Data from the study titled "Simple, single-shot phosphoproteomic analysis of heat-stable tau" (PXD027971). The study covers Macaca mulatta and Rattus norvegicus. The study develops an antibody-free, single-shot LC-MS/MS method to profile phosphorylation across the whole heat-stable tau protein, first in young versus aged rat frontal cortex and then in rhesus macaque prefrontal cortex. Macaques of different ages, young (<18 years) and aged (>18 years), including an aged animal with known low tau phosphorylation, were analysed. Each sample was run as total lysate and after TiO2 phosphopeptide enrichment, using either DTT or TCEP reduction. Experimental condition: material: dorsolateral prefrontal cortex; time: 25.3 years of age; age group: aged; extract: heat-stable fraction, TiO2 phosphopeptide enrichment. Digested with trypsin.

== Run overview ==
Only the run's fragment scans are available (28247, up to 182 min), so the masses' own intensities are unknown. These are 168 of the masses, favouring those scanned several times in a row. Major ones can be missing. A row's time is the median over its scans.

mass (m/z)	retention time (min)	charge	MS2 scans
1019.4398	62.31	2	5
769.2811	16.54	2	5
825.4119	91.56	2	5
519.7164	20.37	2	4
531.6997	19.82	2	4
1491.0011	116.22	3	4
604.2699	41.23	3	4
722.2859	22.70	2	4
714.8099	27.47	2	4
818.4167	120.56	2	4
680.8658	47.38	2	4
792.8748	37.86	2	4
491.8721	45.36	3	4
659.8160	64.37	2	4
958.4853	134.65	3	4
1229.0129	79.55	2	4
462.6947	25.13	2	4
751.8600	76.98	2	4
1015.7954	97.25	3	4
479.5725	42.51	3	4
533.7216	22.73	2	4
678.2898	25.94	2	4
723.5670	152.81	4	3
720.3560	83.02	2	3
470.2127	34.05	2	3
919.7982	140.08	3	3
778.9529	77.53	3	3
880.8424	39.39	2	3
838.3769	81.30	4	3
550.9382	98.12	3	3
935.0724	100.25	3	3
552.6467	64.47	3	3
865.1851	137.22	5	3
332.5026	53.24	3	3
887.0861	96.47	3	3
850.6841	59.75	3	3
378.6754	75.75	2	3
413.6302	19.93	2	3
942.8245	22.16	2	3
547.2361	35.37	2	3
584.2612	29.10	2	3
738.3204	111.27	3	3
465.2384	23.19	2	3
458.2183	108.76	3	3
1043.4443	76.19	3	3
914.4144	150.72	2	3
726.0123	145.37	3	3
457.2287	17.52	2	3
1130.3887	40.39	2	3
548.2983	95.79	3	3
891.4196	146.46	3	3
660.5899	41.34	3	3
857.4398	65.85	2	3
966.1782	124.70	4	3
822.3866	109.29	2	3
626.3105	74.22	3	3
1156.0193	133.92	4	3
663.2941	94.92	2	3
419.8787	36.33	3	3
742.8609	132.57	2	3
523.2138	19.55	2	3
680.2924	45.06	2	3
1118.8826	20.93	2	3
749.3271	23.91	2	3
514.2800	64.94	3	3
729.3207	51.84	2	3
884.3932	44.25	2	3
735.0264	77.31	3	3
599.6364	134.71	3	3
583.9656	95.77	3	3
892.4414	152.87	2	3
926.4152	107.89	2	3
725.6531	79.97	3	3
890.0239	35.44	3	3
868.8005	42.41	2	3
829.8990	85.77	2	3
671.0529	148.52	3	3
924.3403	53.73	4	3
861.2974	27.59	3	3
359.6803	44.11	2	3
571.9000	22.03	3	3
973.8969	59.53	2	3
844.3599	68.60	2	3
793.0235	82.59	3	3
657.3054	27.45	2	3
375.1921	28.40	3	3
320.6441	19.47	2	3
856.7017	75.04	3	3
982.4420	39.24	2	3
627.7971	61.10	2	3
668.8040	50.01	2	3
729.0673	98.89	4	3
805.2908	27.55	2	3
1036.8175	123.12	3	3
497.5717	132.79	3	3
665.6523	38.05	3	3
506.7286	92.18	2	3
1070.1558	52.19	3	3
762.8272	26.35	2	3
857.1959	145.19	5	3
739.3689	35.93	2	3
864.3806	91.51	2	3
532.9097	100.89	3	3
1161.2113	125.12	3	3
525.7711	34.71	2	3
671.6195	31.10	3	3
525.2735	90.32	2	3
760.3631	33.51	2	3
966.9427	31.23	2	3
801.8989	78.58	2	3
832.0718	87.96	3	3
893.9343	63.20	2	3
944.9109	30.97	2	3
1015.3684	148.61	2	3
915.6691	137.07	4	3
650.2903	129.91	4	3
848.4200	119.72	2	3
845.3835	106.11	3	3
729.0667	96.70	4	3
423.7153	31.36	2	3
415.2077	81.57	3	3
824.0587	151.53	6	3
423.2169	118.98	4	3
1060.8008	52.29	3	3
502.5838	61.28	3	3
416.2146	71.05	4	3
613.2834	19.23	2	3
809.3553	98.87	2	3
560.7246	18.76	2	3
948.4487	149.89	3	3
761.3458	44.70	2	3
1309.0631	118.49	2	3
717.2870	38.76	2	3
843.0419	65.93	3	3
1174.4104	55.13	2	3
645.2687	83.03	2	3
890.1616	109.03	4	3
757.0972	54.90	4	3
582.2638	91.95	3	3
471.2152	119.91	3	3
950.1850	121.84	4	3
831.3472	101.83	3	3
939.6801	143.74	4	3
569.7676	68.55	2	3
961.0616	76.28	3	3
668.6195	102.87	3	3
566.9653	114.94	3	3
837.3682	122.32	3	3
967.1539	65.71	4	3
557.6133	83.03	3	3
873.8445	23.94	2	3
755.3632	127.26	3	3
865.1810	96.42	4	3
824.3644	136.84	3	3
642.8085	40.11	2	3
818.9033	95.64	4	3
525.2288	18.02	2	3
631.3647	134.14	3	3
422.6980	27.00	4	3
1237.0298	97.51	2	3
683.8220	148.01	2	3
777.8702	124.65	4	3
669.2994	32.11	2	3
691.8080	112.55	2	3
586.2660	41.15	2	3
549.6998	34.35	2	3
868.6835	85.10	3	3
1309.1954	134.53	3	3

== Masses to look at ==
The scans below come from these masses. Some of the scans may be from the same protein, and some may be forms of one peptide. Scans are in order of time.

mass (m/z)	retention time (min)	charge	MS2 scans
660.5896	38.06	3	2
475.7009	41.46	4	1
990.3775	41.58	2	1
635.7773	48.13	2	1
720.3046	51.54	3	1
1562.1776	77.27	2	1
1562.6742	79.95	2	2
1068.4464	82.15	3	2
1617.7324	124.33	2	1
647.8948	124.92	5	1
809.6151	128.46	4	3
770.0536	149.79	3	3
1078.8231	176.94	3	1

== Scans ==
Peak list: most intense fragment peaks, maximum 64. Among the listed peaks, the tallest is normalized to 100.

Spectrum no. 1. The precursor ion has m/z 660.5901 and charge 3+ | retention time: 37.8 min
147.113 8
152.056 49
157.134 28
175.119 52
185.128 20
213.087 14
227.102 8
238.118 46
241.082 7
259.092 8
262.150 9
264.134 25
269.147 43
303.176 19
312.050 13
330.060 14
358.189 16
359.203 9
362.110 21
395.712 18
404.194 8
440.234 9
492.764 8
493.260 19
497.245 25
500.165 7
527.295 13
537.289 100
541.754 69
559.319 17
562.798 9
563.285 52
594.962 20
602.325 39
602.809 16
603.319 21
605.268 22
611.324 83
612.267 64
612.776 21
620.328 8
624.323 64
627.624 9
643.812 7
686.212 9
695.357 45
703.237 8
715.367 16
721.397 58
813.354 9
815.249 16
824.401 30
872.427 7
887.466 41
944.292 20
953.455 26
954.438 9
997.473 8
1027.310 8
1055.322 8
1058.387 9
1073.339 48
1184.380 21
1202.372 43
Peak assignments:
  175.119 y1+
  269.147 y4++
  303.176 y2+
  404.194 y7-NH3++
  440.234 y3+
  537.289 y4+
  624.323 y5+
  695.357 y6+
  703.237 b6-H3PO4+
  824.401 y7+
  1027.310 b8+
  1058.387 b9-H3PO4+
Possible identities: {"LSEHS(+79.97)S(+79.97)PEEEASPHQR": "55%", "LS(+79.97)EHSS(+79.97)PEEEASPHQR": "30%", "LS(+79.97)EHS(+79.97)SPEEEASPHQR": "10%"}
Positional isomers that this scan does not fully resolve.
Source protein: Protein phosphatase 1 regulatory subunit 1B (PPP1R1B, F7CTZ0)

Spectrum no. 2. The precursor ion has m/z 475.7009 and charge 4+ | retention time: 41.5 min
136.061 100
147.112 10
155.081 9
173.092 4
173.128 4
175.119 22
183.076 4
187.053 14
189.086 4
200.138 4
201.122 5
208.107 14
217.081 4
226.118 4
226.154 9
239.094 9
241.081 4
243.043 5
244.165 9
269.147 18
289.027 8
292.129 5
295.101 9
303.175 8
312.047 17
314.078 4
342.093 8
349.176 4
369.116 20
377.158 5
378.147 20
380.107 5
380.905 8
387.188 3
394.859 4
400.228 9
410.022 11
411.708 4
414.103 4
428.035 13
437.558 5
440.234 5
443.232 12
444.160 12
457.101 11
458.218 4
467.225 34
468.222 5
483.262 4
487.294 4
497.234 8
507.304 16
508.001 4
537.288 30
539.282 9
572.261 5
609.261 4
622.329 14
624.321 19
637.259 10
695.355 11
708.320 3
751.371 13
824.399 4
Peak assignments:
  173.128 a2+
  175.119 y1+
  201.122 b2+
  269.147 y4++
  303.175 y2+
  440.234 y3+
  467.225 b4+
  468.222 y8-H2O++
  537.288 y4+
  624.321 y5+
  695.355 y6+
  824.399 y7+
Possible identities: {"LSEHSS(+79.97)PEEEASPHQR": "85%", "LSEHS(+79.97)SPEEEASPHQR": "10%"}
Positional isomers that this scan does not fully resolve.
Source protein: Protein phosphatase 1 regulatory subunit 1B (PPP1R1B, F7CTZ0)

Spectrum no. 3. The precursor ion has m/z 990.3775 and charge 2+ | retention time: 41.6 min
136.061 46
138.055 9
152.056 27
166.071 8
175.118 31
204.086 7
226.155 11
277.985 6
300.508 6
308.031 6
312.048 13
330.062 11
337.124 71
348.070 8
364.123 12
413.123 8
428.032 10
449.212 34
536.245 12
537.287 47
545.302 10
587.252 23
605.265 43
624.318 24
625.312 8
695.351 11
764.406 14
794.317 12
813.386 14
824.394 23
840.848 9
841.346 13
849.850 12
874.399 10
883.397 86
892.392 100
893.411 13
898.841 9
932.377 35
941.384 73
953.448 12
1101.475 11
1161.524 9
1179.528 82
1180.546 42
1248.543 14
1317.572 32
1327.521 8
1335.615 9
Relative to scan 2, the neutral mass is about 79.97 Da heavier. The peaks in common include scan 2's y1+, y4+, y5+, y6+ and y7+.
Peak assignments:
  175.118 y1+
  449.212 b4-H2O+
  536.245 b5-H3PO4+
  537.287 y4+
  624.318 y5+
  695.351 y6+
  824.394 y7+
  841.346 y14-H3PO4++
  941.384 precursor-H3PO4++
  953.448 y8+
  1161.524 y10-H2O+
  1179.528 y10+
  1248.543 y11-H3PO4+
Possible identities: {"LSEHS(+79.97)S(+79.97)PEEEASPHQR": "60%", "LS(+79.97)EHSS(+79.97)PEEEASPHQR": "40%"}
Positional isomers that this scan does not fully resolve.
Source protein: Protein phosphatase 1 regulatory subunit 1B (PPP1R1B, F7CTZ0)

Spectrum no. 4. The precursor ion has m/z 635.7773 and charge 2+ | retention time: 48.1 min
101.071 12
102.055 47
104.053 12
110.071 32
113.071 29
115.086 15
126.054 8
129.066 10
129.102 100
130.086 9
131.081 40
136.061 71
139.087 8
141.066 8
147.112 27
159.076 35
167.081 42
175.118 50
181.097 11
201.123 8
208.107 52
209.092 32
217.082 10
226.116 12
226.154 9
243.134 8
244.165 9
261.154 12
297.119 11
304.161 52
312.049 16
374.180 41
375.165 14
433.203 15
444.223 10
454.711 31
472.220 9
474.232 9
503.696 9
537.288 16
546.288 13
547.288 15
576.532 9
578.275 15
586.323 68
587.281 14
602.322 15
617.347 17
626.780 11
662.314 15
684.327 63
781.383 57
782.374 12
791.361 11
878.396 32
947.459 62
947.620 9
Peak assignments:
  101.071 a1+
  102.055 immonium E
  175.118 y1+
  208.107 b2-H2O+
  209.092 b2-NH3+
  226.116 b2+
  304.161 y2+
  433.203 y3+
  474.232 y9-H3PO4++
  587.281 y5+
  684.327 y6+
  781.383 y7+
  947.459 y9-H3PO4+
Possible identities: {"QPPS(+79.97)PPGPEER": "99%"}
Source protein: Capping protein inhibiting regulator of actin dynamics (CRACD, A0A1D5R6L4)

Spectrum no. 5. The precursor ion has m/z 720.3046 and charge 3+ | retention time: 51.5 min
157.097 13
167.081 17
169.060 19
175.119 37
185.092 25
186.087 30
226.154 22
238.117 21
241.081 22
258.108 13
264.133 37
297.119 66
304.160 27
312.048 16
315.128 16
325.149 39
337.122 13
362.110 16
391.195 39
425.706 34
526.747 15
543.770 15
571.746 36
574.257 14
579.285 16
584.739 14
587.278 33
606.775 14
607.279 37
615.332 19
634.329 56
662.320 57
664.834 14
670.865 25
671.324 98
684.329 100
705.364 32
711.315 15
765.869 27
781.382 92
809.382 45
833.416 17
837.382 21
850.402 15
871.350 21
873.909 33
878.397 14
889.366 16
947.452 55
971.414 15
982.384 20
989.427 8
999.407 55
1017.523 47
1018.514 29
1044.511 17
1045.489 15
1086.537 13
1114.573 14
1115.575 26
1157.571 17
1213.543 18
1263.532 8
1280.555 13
Relative to scan 4, the neutral mass is about 888.35 Da heavier. Recurring here: that scan's y1+, y2+, y5+, y6+ and y7+.
Peak assignments:
  169.060 b2-H2O+
  175.119 y1+
  186.087 internal-GQ
  258.108 internal-QE
  297.119 b3-H2O+
  304.160 y2+
  315.128 b3+
  362.110 internal-PPS(+79.97)
  391.195 y7++
  425.706 y8-H3PO4++
  571.746 y10++
  587.278 y5+
  664.834 y12-H3PO4++
  684.329 y6+
  765.869 y14-H3PO4++
  781.382 y7+
  809.382 y15-H3PO4++
  850.402 y8-H3PO4+
  871.350 b8-H2O+
  873.909 y16-H3PO4++
  889.366 b8+
  947.452 y9-H3PO4+
  999.407 b9-H2O+
  1044.511 y10-H3PO4+
  1280.555 b12-H3PO4+
Possible identities: {"EGQESSDRQPPS(+79.97)PPGPEER": "99%"}
Source protein: Capping protein inhibiting regulator of actin dynamics (CRACD, A0A1D5R6L4)

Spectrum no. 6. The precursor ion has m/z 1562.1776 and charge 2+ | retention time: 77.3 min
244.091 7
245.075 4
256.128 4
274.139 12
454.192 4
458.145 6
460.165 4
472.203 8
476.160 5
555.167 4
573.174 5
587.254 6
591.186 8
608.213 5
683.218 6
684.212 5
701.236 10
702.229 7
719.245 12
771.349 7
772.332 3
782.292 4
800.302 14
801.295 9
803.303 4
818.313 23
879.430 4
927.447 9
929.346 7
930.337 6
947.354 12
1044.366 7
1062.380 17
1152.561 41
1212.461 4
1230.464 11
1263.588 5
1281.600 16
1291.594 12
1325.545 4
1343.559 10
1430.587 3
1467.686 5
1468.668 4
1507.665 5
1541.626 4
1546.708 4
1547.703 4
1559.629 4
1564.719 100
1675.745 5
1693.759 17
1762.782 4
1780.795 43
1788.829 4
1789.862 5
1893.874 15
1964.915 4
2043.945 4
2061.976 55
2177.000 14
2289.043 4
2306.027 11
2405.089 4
Peak assignments:
  244.091 internal-DQ
  245.075 internal-ED
  256.128 y3-H2O+
  274.139 y3+
  458.145 b5-H2O+
  460.165 internal-SEDQ
  472.203 y5-H2O+
  476.160 b5+
  573.174 b6-H2O+
  591.186 b6+
  701.236 b7-H2O+
  719.245 b7+
  771.349 y8+
  800.302 b8-H2O+
  801.295 b8-NH3+
  818.313 b8+
  927.447 y9+
  929.346 b9-H2O+
  930.337 b9-NH3+
  947.354 b9+
  1044.366 b10-H2O+
  1062.380 b10+
  1152.561 y11+
  1212.461 b12-H2O+
  1230.464 b12+
  1263.588 y12-H2O+
  1281.600 y12+
  1325.545 b13-H2O+
  1343.559 b13+
  1430.587 b14+
  1541.626 b15-H2O+
  1546.708 y15-H2O+
  1547.703 y15-NH3+
  1559.629 b15+
  1564.719 y15+
  1675.745 y16-H2O+
  1693.759 y16+
  1762.782 y17-H2O+
  1780.795 y17+
  1893.874 y18+
  1964.915 y19+
  2043.945 y20-H2O+
  2061.976 y20+
  2177.000 y21+
  2306.027 y22+
  2405.089 y23+
Possible identities: {"DGSSEDQVEDPALSEPGEEPQRPSPSEPGT": "99%"}
Source protein: Protein phosphatase 1 regulatory subunit 1B (PPP1R1B, F7CTZ0)

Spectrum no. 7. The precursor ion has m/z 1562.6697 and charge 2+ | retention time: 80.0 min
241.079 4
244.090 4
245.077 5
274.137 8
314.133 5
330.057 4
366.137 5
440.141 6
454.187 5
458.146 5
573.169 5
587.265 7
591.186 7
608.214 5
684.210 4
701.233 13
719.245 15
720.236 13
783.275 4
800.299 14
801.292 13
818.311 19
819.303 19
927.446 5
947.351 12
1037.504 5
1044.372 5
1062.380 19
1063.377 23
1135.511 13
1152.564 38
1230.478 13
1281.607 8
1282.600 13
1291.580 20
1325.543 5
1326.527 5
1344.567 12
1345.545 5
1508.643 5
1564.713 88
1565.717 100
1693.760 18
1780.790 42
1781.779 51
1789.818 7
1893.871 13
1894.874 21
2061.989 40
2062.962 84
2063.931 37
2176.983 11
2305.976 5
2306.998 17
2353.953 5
Peak assignments:
  244.090 internal-DQ
  245.077 internal-ED
  274.137 y3+
  314.133 internal-SEP
  458.146 b5-H2O+
  573.169 b6-H2O+
  587.265 y6+
  591.186 b6+
  701.233 b7-H2O+
  719.245 b7+
  800.299 b8-H2O+
  801.292 b8-NH3+
  818.311 b8+
  927.446 y9+
  947.351 b9+
  1037.504 y10-H2O+
  1044.372 b10-H2O+
  1062.380 b10+
  1063.377 b10+ iso1
  1152.564 y11+
  1230.478 b12+
  1281.607 y12+
  1282.600 y12+ iso1
  1325.543 b13-H2O+
  1326.527 b13-NH3+
  1564.713 y15+
  1565.717 y15+ iso1
  1693.760 y16+
  1780.790 y17+
  1781.779 y17+ iso1
  1893.871 y18+
  1894.874 y18+ iso1
  2176.983 y21+
Possible identities: {"DGSSEDQVEDPALSEPGEEPQRPSPSEPGT isolated at M+1": "90%"}
Source protein: Protein phosphatase 1 regulatory subunit 1B (PPP1R1B, F7CTZ0)

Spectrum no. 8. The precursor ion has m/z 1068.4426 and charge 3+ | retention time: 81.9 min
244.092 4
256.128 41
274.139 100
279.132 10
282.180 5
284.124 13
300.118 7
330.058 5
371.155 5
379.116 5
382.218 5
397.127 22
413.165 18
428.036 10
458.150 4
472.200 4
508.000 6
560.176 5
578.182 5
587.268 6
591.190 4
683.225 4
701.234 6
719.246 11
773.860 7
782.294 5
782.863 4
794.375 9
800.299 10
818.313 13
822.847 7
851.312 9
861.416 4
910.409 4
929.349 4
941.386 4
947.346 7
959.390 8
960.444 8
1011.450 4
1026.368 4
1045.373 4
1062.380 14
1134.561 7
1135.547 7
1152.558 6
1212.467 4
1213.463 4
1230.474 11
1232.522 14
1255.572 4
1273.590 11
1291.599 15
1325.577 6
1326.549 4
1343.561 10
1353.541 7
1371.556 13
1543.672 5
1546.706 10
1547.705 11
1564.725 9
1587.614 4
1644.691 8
Relative to scan 6, the neutral mass is about 79.97 Da heavier. Shared peaks include that scan's b6+, b7+, b8+, b9+, b10+, b12+, b13+ and y3+. Shifted by that mass: that scan's y8+ to 851.312, y11+ to 1232.522, y15+ to 1644.691.
Peak assignments:
  244.092 internal-DQ
  256.128 y3-H2O+
  274.139 y3+
  282.180 internal-PAL
  284.124 internal-DPA
  371.155 internal-SEPG
  382.218 internal-PQR
  413.165 internal-EDPA
  458.150 b5-H2O+
  472.200 y5-H2O+
  578.182 internal-PS(+79.97)PSE
  587.268 y6+
  591.190 b6+
  701.234 b7-H2O+
  719.246 b7+
  773.860 y15-H3PO4++
  800.299 b8-H2O+
  818.313 b8+
  822.847 y15++
  851.312 y8+
  929.349 b9-H2O+
  947.346 b9+
  1045.373 b10-NH3+
  1062.380 b10+
  1134.561 y11-H3PO4+
  1212.467 b12-H2O+
  1213.463 b12-NH3+
  1230.474 b12+
  1232.522 y11+
  1326.549 b13-NH3+
  1343.561 b13+
  1546.706 y15-H3PO4+
  1547.705 y15-H3PO4+ iso1
  1644.691 y15+
Possible identities: {"DGSSEDQVEDPALSEPGEEPQRPS(+79.97)PSEPGT": "85%", "DGSSEDQVEDPALSEPGEEPQRPSPS(+79.97)EPGT": "5%"}
Positional isomers that this scan does not fully resolve.
Source protein: Protein phosphatase 1 regulatory subunit 1B (PPP1R1B, F7CTZ0)

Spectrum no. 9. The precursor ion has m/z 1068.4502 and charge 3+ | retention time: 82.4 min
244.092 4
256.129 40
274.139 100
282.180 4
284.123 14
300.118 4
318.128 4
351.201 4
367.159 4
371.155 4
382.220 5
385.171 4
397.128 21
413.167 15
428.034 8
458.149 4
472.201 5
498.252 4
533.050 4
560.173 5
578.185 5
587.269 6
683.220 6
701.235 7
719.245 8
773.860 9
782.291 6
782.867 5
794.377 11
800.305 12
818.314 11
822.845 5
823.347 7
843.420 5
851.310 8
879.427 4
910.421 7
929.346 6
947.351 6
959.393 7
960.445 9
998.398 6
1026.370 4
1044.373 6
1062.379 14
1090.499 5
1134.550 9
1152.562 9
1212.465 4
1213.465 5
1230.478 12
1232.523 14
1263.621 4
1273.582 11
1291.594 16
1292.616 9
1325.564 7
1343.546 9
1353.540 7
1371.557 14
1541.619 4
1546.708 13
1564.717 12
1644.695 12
The same precursor as scan 8. Shared peaks include scan 8's b12+, b13+, y3+, y6+, y8+, y11+, y15+ and y15++.
Peak assignments:
  244.092 internal-DQ
  256.129 y3-H2O+
  274.139 y3+
  282.180 internal-PAL
  284.123 internal-DPA
  371.155 internal-SEPG
  382.220 internal-PQR
  385.171 y4-H2O+
  413.167 internal-EDPA
  458.149 b5-H2O+
  472.201 y5-H2O+
  498.252 internal-PALSE
  578.185 internal-PS(+79.97)PSE
  587.269 y6+
  701.235 b7-H2O+
  719.245 b7+
  773.860 y15-H3PO4++
  800.305 b8-H2O+
  818.314 b8+
  822.845 y15++
  823.347 y15++ iso1
  851.310 y8+
  929.346 b9-H2O+
  947.351 b9+
  1044.373 b10-H2O+
  1062.379 b10+
  1134.550 y11-H3PO4+
  1212.465 b12-H2O+
  1213.465 b12-NH3+
  1230.478 b12+
  1232.523 y11+
  1325.564 b13-H2O+
  1343.546 b13+
  1541.619 b15-H2O+
  1546.708 y15-H3PO4+
  1644.695 y15+
Possible identities: {"DGSSEDQVEDPALSEPGEEPQRPS(+79.97)PSEPGT": "85%"}
Source protein: Protein phosphatase 1 regulatory subunit 1B (PPP1R1B, F7CTZ0)

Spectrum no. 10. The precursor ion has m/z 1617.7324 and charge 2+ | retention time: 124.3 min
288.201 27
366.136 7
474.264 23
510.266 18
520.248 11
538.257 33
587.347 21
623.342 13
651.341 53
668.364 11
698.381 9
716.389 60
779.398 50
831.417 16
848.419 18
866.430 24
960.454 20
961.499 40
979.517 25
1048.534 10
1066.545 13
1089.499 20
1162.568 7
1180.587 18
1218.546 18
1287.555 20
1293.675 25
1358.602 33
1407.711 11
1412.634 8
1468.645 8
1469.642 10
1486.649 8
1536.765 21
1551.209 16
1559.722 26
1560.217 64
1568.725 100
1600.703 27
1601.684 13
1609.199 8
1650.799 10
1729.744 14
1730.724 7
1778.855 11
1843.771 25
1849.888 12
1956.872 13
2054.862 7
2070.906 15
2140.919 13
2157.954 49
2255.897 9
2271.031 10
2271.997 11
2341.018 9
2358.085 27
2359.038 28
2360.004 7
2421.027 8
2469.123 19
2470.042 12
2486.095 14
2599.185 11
Peak assignments:
  288.201 y2+
  474.264 y4+
  510.266 a5+
  520.248 b5-H2O+
  538.257 b5+
  587.347 y5+
  623.342 a6+
  651.341 b6+
  698.381 y6-H2O+
  716.389 y6+
  779.398 b7+
  831.417 y7+
  848.419 b8-H2O+
  866.430 b8+
  960.454 y8+
  961.499 b9-H2O+
  979.517 b9+
  1048.534 b10-H2O+
  1066.545 b10+
  1089.499 y9+
  1162.568 b11-H2O+
  1180.587 b11+
  1218.546 y10+
  1287.555 y11-H3PO4+
  1293.675 b12+
  1358.602 y12-H3PO4+
  1407.711 b13+
  1486.649 y13-H3PO4+
  1536.765 b14+
  1568.725 precursor-H3PO4++
  1600.703 y14-H3PO4+
  1609.199 precursor-NH3++
  1650.799 b15+
  1729.744 y15-H3PO4+
  1778.855 b16+
  1843.771 y16-H3PO4+
  1849.888 b17+
  1956.872 y17-H3PO4+
  2070.906 y18-H3PO4+
  2157.954 y19-H3PO4+
  2255.897 y19+
  2271.031 y20-H3PO4+
  2486.095 y22-H3PO4+
  2599.185 y23-H3PO4+
Possible identities: {"IAESHLQSISNLNENQAS(+79.97)EEEDELGELR": "99%"}
Source protein: Protein phosphatase 1 regulatory subunit 1B (PPP1R1B, F7CTZ0)

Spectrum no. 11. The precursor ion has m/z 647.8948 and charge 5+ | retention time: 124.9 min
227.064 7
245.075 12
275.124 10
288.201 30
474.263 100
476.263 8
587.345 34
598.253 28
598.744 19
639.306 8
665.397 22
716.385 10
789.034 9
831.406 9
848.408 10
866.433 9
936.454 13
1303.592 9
Peak assignments:
  227.064 internal-ED-H2O
  245.075 internal-ED
  288.201 y2+
  474.263 y4+
  587.345 y5+
  716.385 y6+
  831.406 y7+
  848.408 b8-H2O+
  866.433 b8+
Possible identities: {"IAESHLQSIS(+79.97)NLNENQASEEEDELGELR isolated at M+1": "20%", "IAESHLQSISNLNENQAS(+79.97)EEEDELGELR isolated at M+1": "20%", "IAES(+79.97)HLQSISNLNENQASEEEDELGELR isolated at M+1": "5%"}
Positional isomers that this scan does not fully resolve.
Source protein: Protein phosphatase 1 regulatory subunit 1B (PPP1R1B, F7CTZ0), if the peptide is right

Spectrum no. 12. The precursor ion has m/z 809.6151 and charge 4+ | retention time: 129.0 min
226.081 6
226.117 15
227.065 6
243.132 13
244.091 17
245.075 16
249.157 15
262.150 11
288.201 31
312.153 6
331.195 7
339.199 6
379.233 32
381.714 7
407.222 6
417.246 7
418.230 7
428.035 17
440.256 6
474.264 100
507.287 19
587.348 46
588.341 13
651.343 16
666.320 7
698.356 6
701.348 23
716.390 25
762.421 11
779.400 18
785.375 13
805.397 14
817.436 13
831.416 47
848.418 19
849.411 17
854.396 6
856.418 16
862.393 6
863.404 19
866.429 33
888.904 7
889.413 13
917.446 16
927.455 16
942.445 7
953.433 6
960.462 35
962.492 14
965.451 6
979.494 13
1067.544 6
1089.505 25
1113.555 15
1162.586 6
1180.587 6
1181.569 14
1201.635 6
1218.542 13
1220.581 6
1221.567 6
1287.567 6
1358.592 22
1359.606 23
Peak assignments:
  226.081 internal-NE-H2O
  227.065 internal-ED-H2O
  243.132 internal-EL
  244.091 internal-NE
  245.075 internal-ED
  288.201 y2+
  417.246 y3+
  474.264 y4+
  587.348 y5+
  651.343 b6+
  716.390 y6+
  779.400 b7+
  831.416 y7+
  848.418 b8-H2O+
  849.411 b8-NH3+
  866.429 b8+
  942.445 y8-H2O+
  960.462 y8+
  962.492 b9-NH3+
  1089.505 y9+
  1162.586 b11-H2O+
  1180.587 b11+
  1218.542 y10+
  1287.567 y11-H3PO4+
  1358.592 y12-H3PO4+
  1359.606 y12-H3PO4+ iso1
Possible identities: {"IAESHLQSISNLNENQAS(+79.97)EEEDELGELR isolated at M+1": "95%"}
Source protein: Protein phosphatase 1 regulatory subunit 1B (PPP1R1B, F7CTZ0)

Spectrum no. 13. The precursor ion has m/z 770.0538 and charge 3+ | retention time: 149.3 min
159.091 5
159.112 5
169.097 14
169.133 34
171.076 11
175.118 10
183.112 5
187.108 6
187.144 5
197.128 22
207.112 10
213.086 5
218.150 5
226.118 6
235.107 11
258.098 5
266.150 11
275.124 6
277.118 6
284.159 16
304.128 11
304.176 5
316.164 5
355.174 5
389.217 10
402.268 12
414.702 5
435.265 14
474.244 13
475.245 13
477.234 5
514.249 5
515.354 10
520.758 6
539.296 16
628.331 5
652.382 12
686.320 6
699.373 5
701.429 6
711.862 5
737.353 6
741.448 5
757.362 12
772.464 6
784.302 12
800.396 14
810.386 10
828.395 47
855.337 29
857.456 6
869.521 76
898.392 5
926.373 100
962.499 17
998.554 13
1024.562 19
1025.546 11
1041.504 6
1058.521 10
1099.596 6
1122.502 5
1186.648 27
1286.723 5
Peak assignments:
  159.091 immonium W
  159.112 internal-VS-CO
  169.097 internal-AP
  169.133 internal-PV-CO
  187.108 internal-VS
  197.128 internal-PV
  207.112 internal-FS-CO
  213.086 internal-PD
  218.150 y2+
  235.107 internal-FS
  266.150 internal-PVS-H2O
  284.159 internal-PVS
  304.176 b2+
  355.174 internal-PAW
  402.268 y4+
  414.702 b8-H3PO4++
  435.265 y8++
  474.244 b4-H3PO4+
  514.249 internal-PVSTE
  515.354 y5+
  539.296 internal-PAWLA
  652.382 internal-PAWLAL
  686.320 b6-H3PO4+
  701.429 y6+
  757.362 b7-H3PO4+
  772.464 y7+
  784.302 b6+
  828.395 b8-H3PO4+
  855.337 b7+
  869.521 y8+
  926.373 b8+
  998.554 y9+
  1099.596 y10+
  1122.502 b10+
  1186.648 y11+
Possible identities: {"RFST(+79.97)PDAAPVSTEPAWLALAK": "60%", "RFS(+79.97)TPDAAPVSTEPAWLALAK": "35%"}
Positional isomers that this scan does not fully resolve.
Source protein: Capping protein inhibiting regulator of actin dynamics (CRACD, A0A1D5R6L4)

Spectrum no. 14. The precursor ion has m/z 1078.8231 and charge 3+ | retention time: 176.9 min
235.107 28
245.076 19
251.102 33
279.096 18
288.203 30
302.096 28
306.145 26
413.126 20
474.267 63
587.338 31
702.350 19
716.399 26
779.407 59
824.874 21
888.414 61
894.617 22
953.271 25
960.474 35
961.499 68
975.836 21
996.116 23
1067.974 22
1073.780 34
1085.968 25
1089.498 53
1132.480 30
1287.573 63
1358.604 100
The same neutral mass as scan 10, in a different charge state, but 53 min later. Recurring here: that scan's b7+, y2+, y4+, y6+, y8+ and y9+.
Peak assignments:
  245.076 internal-ED
  288.203 y2+
  474.267 y4+
  716.399 y6+
  779.407 b7+
  960.474 y8+
  961.499 b9-H2O+
  1089.498 y9+
  1287.573 y11-H3PO4+
  1358.604 y12-H3PO4+
Possible identities: {"IAESHLQSISNLNENQAS(+79.97)EEEDELGELR": "90%"}
Source protein: Protein phosphatase 1 regulatory subunit 1B (PPP1R1B, F7CTZ0)

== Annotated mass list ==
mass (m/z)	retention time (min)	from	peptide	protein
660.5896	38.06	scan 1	LSEHS(+79.97)S(+79.97)PEEEASPHQR (site uncertain)	PPP1R1B
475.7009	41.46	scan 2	LSEHSS(+79.97)PEEEASPHQR (site uncertain)	PPP1R1B
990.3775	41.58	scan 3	LSEHS(+79.97)S(+79.97)PEEEASPHQR (site uncertain)	PPP1R1B
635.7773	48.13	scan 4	QPPS(+79.97)PPGPEER	CRACD
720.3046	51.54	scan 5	EGQESSDRQPPS(+79.97)PPGPEER	CRACD
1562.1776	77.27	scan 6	DGSSEDQVEDPALSEPGEEPQRPSPSEPGT	PPP1R1B
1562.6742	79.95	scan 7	DGSSEDQVEDPALSEPGEEPQRPSPSEPGT isolated at M+1	PPP1R1B
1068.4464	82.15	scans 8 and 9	DGSSEDQVEDPALSEPGEEPQRPS(+79.97)PSEPGT	PPP1R1B
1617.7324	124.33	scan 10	IAESHLQSISNLNENQAS(+79.97)EEEDELGELR	PPP1R1B
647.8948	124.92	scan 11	IAESHLQSIS(+79.97)NLNENQASEEEDELGELR isolated at M+1 (only a guess)	PPP1R1B, if the peptide is right
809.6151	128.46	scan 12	IAESHLQSISNLNENQAS(+79.97)EEEDELGELR isolated at M+1	PPP1R1B
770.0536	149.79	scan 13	RFST(+79.97)PDAAPVSTEPAWLALAK (site uncertain)	CRACD
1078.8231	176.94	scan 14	IAESHLQSISNLNENQAS(+79.97)EEEDELGELR	PPP1R1B

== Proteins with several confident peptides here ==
- Scans 1, 2, 3, 6, 7, 8, 9, 10, 12 and 14: 3 peptides of Protein phosphatase 1 regulatory subunit 1B (PPP1R1B, F7CTZ0). These scans cover residues 41-56, 85-112 and 196-225 of its 225 residues. Scan 11 may belong here too.
- Scans 4, 5 and 13: 3 peptides of Capping protein inhibiting regulator of actin dynamics (CRACD, A0A1D5R6L4). These scans cover residues 1013-1031 and 1206-1226 of its 1240 residues.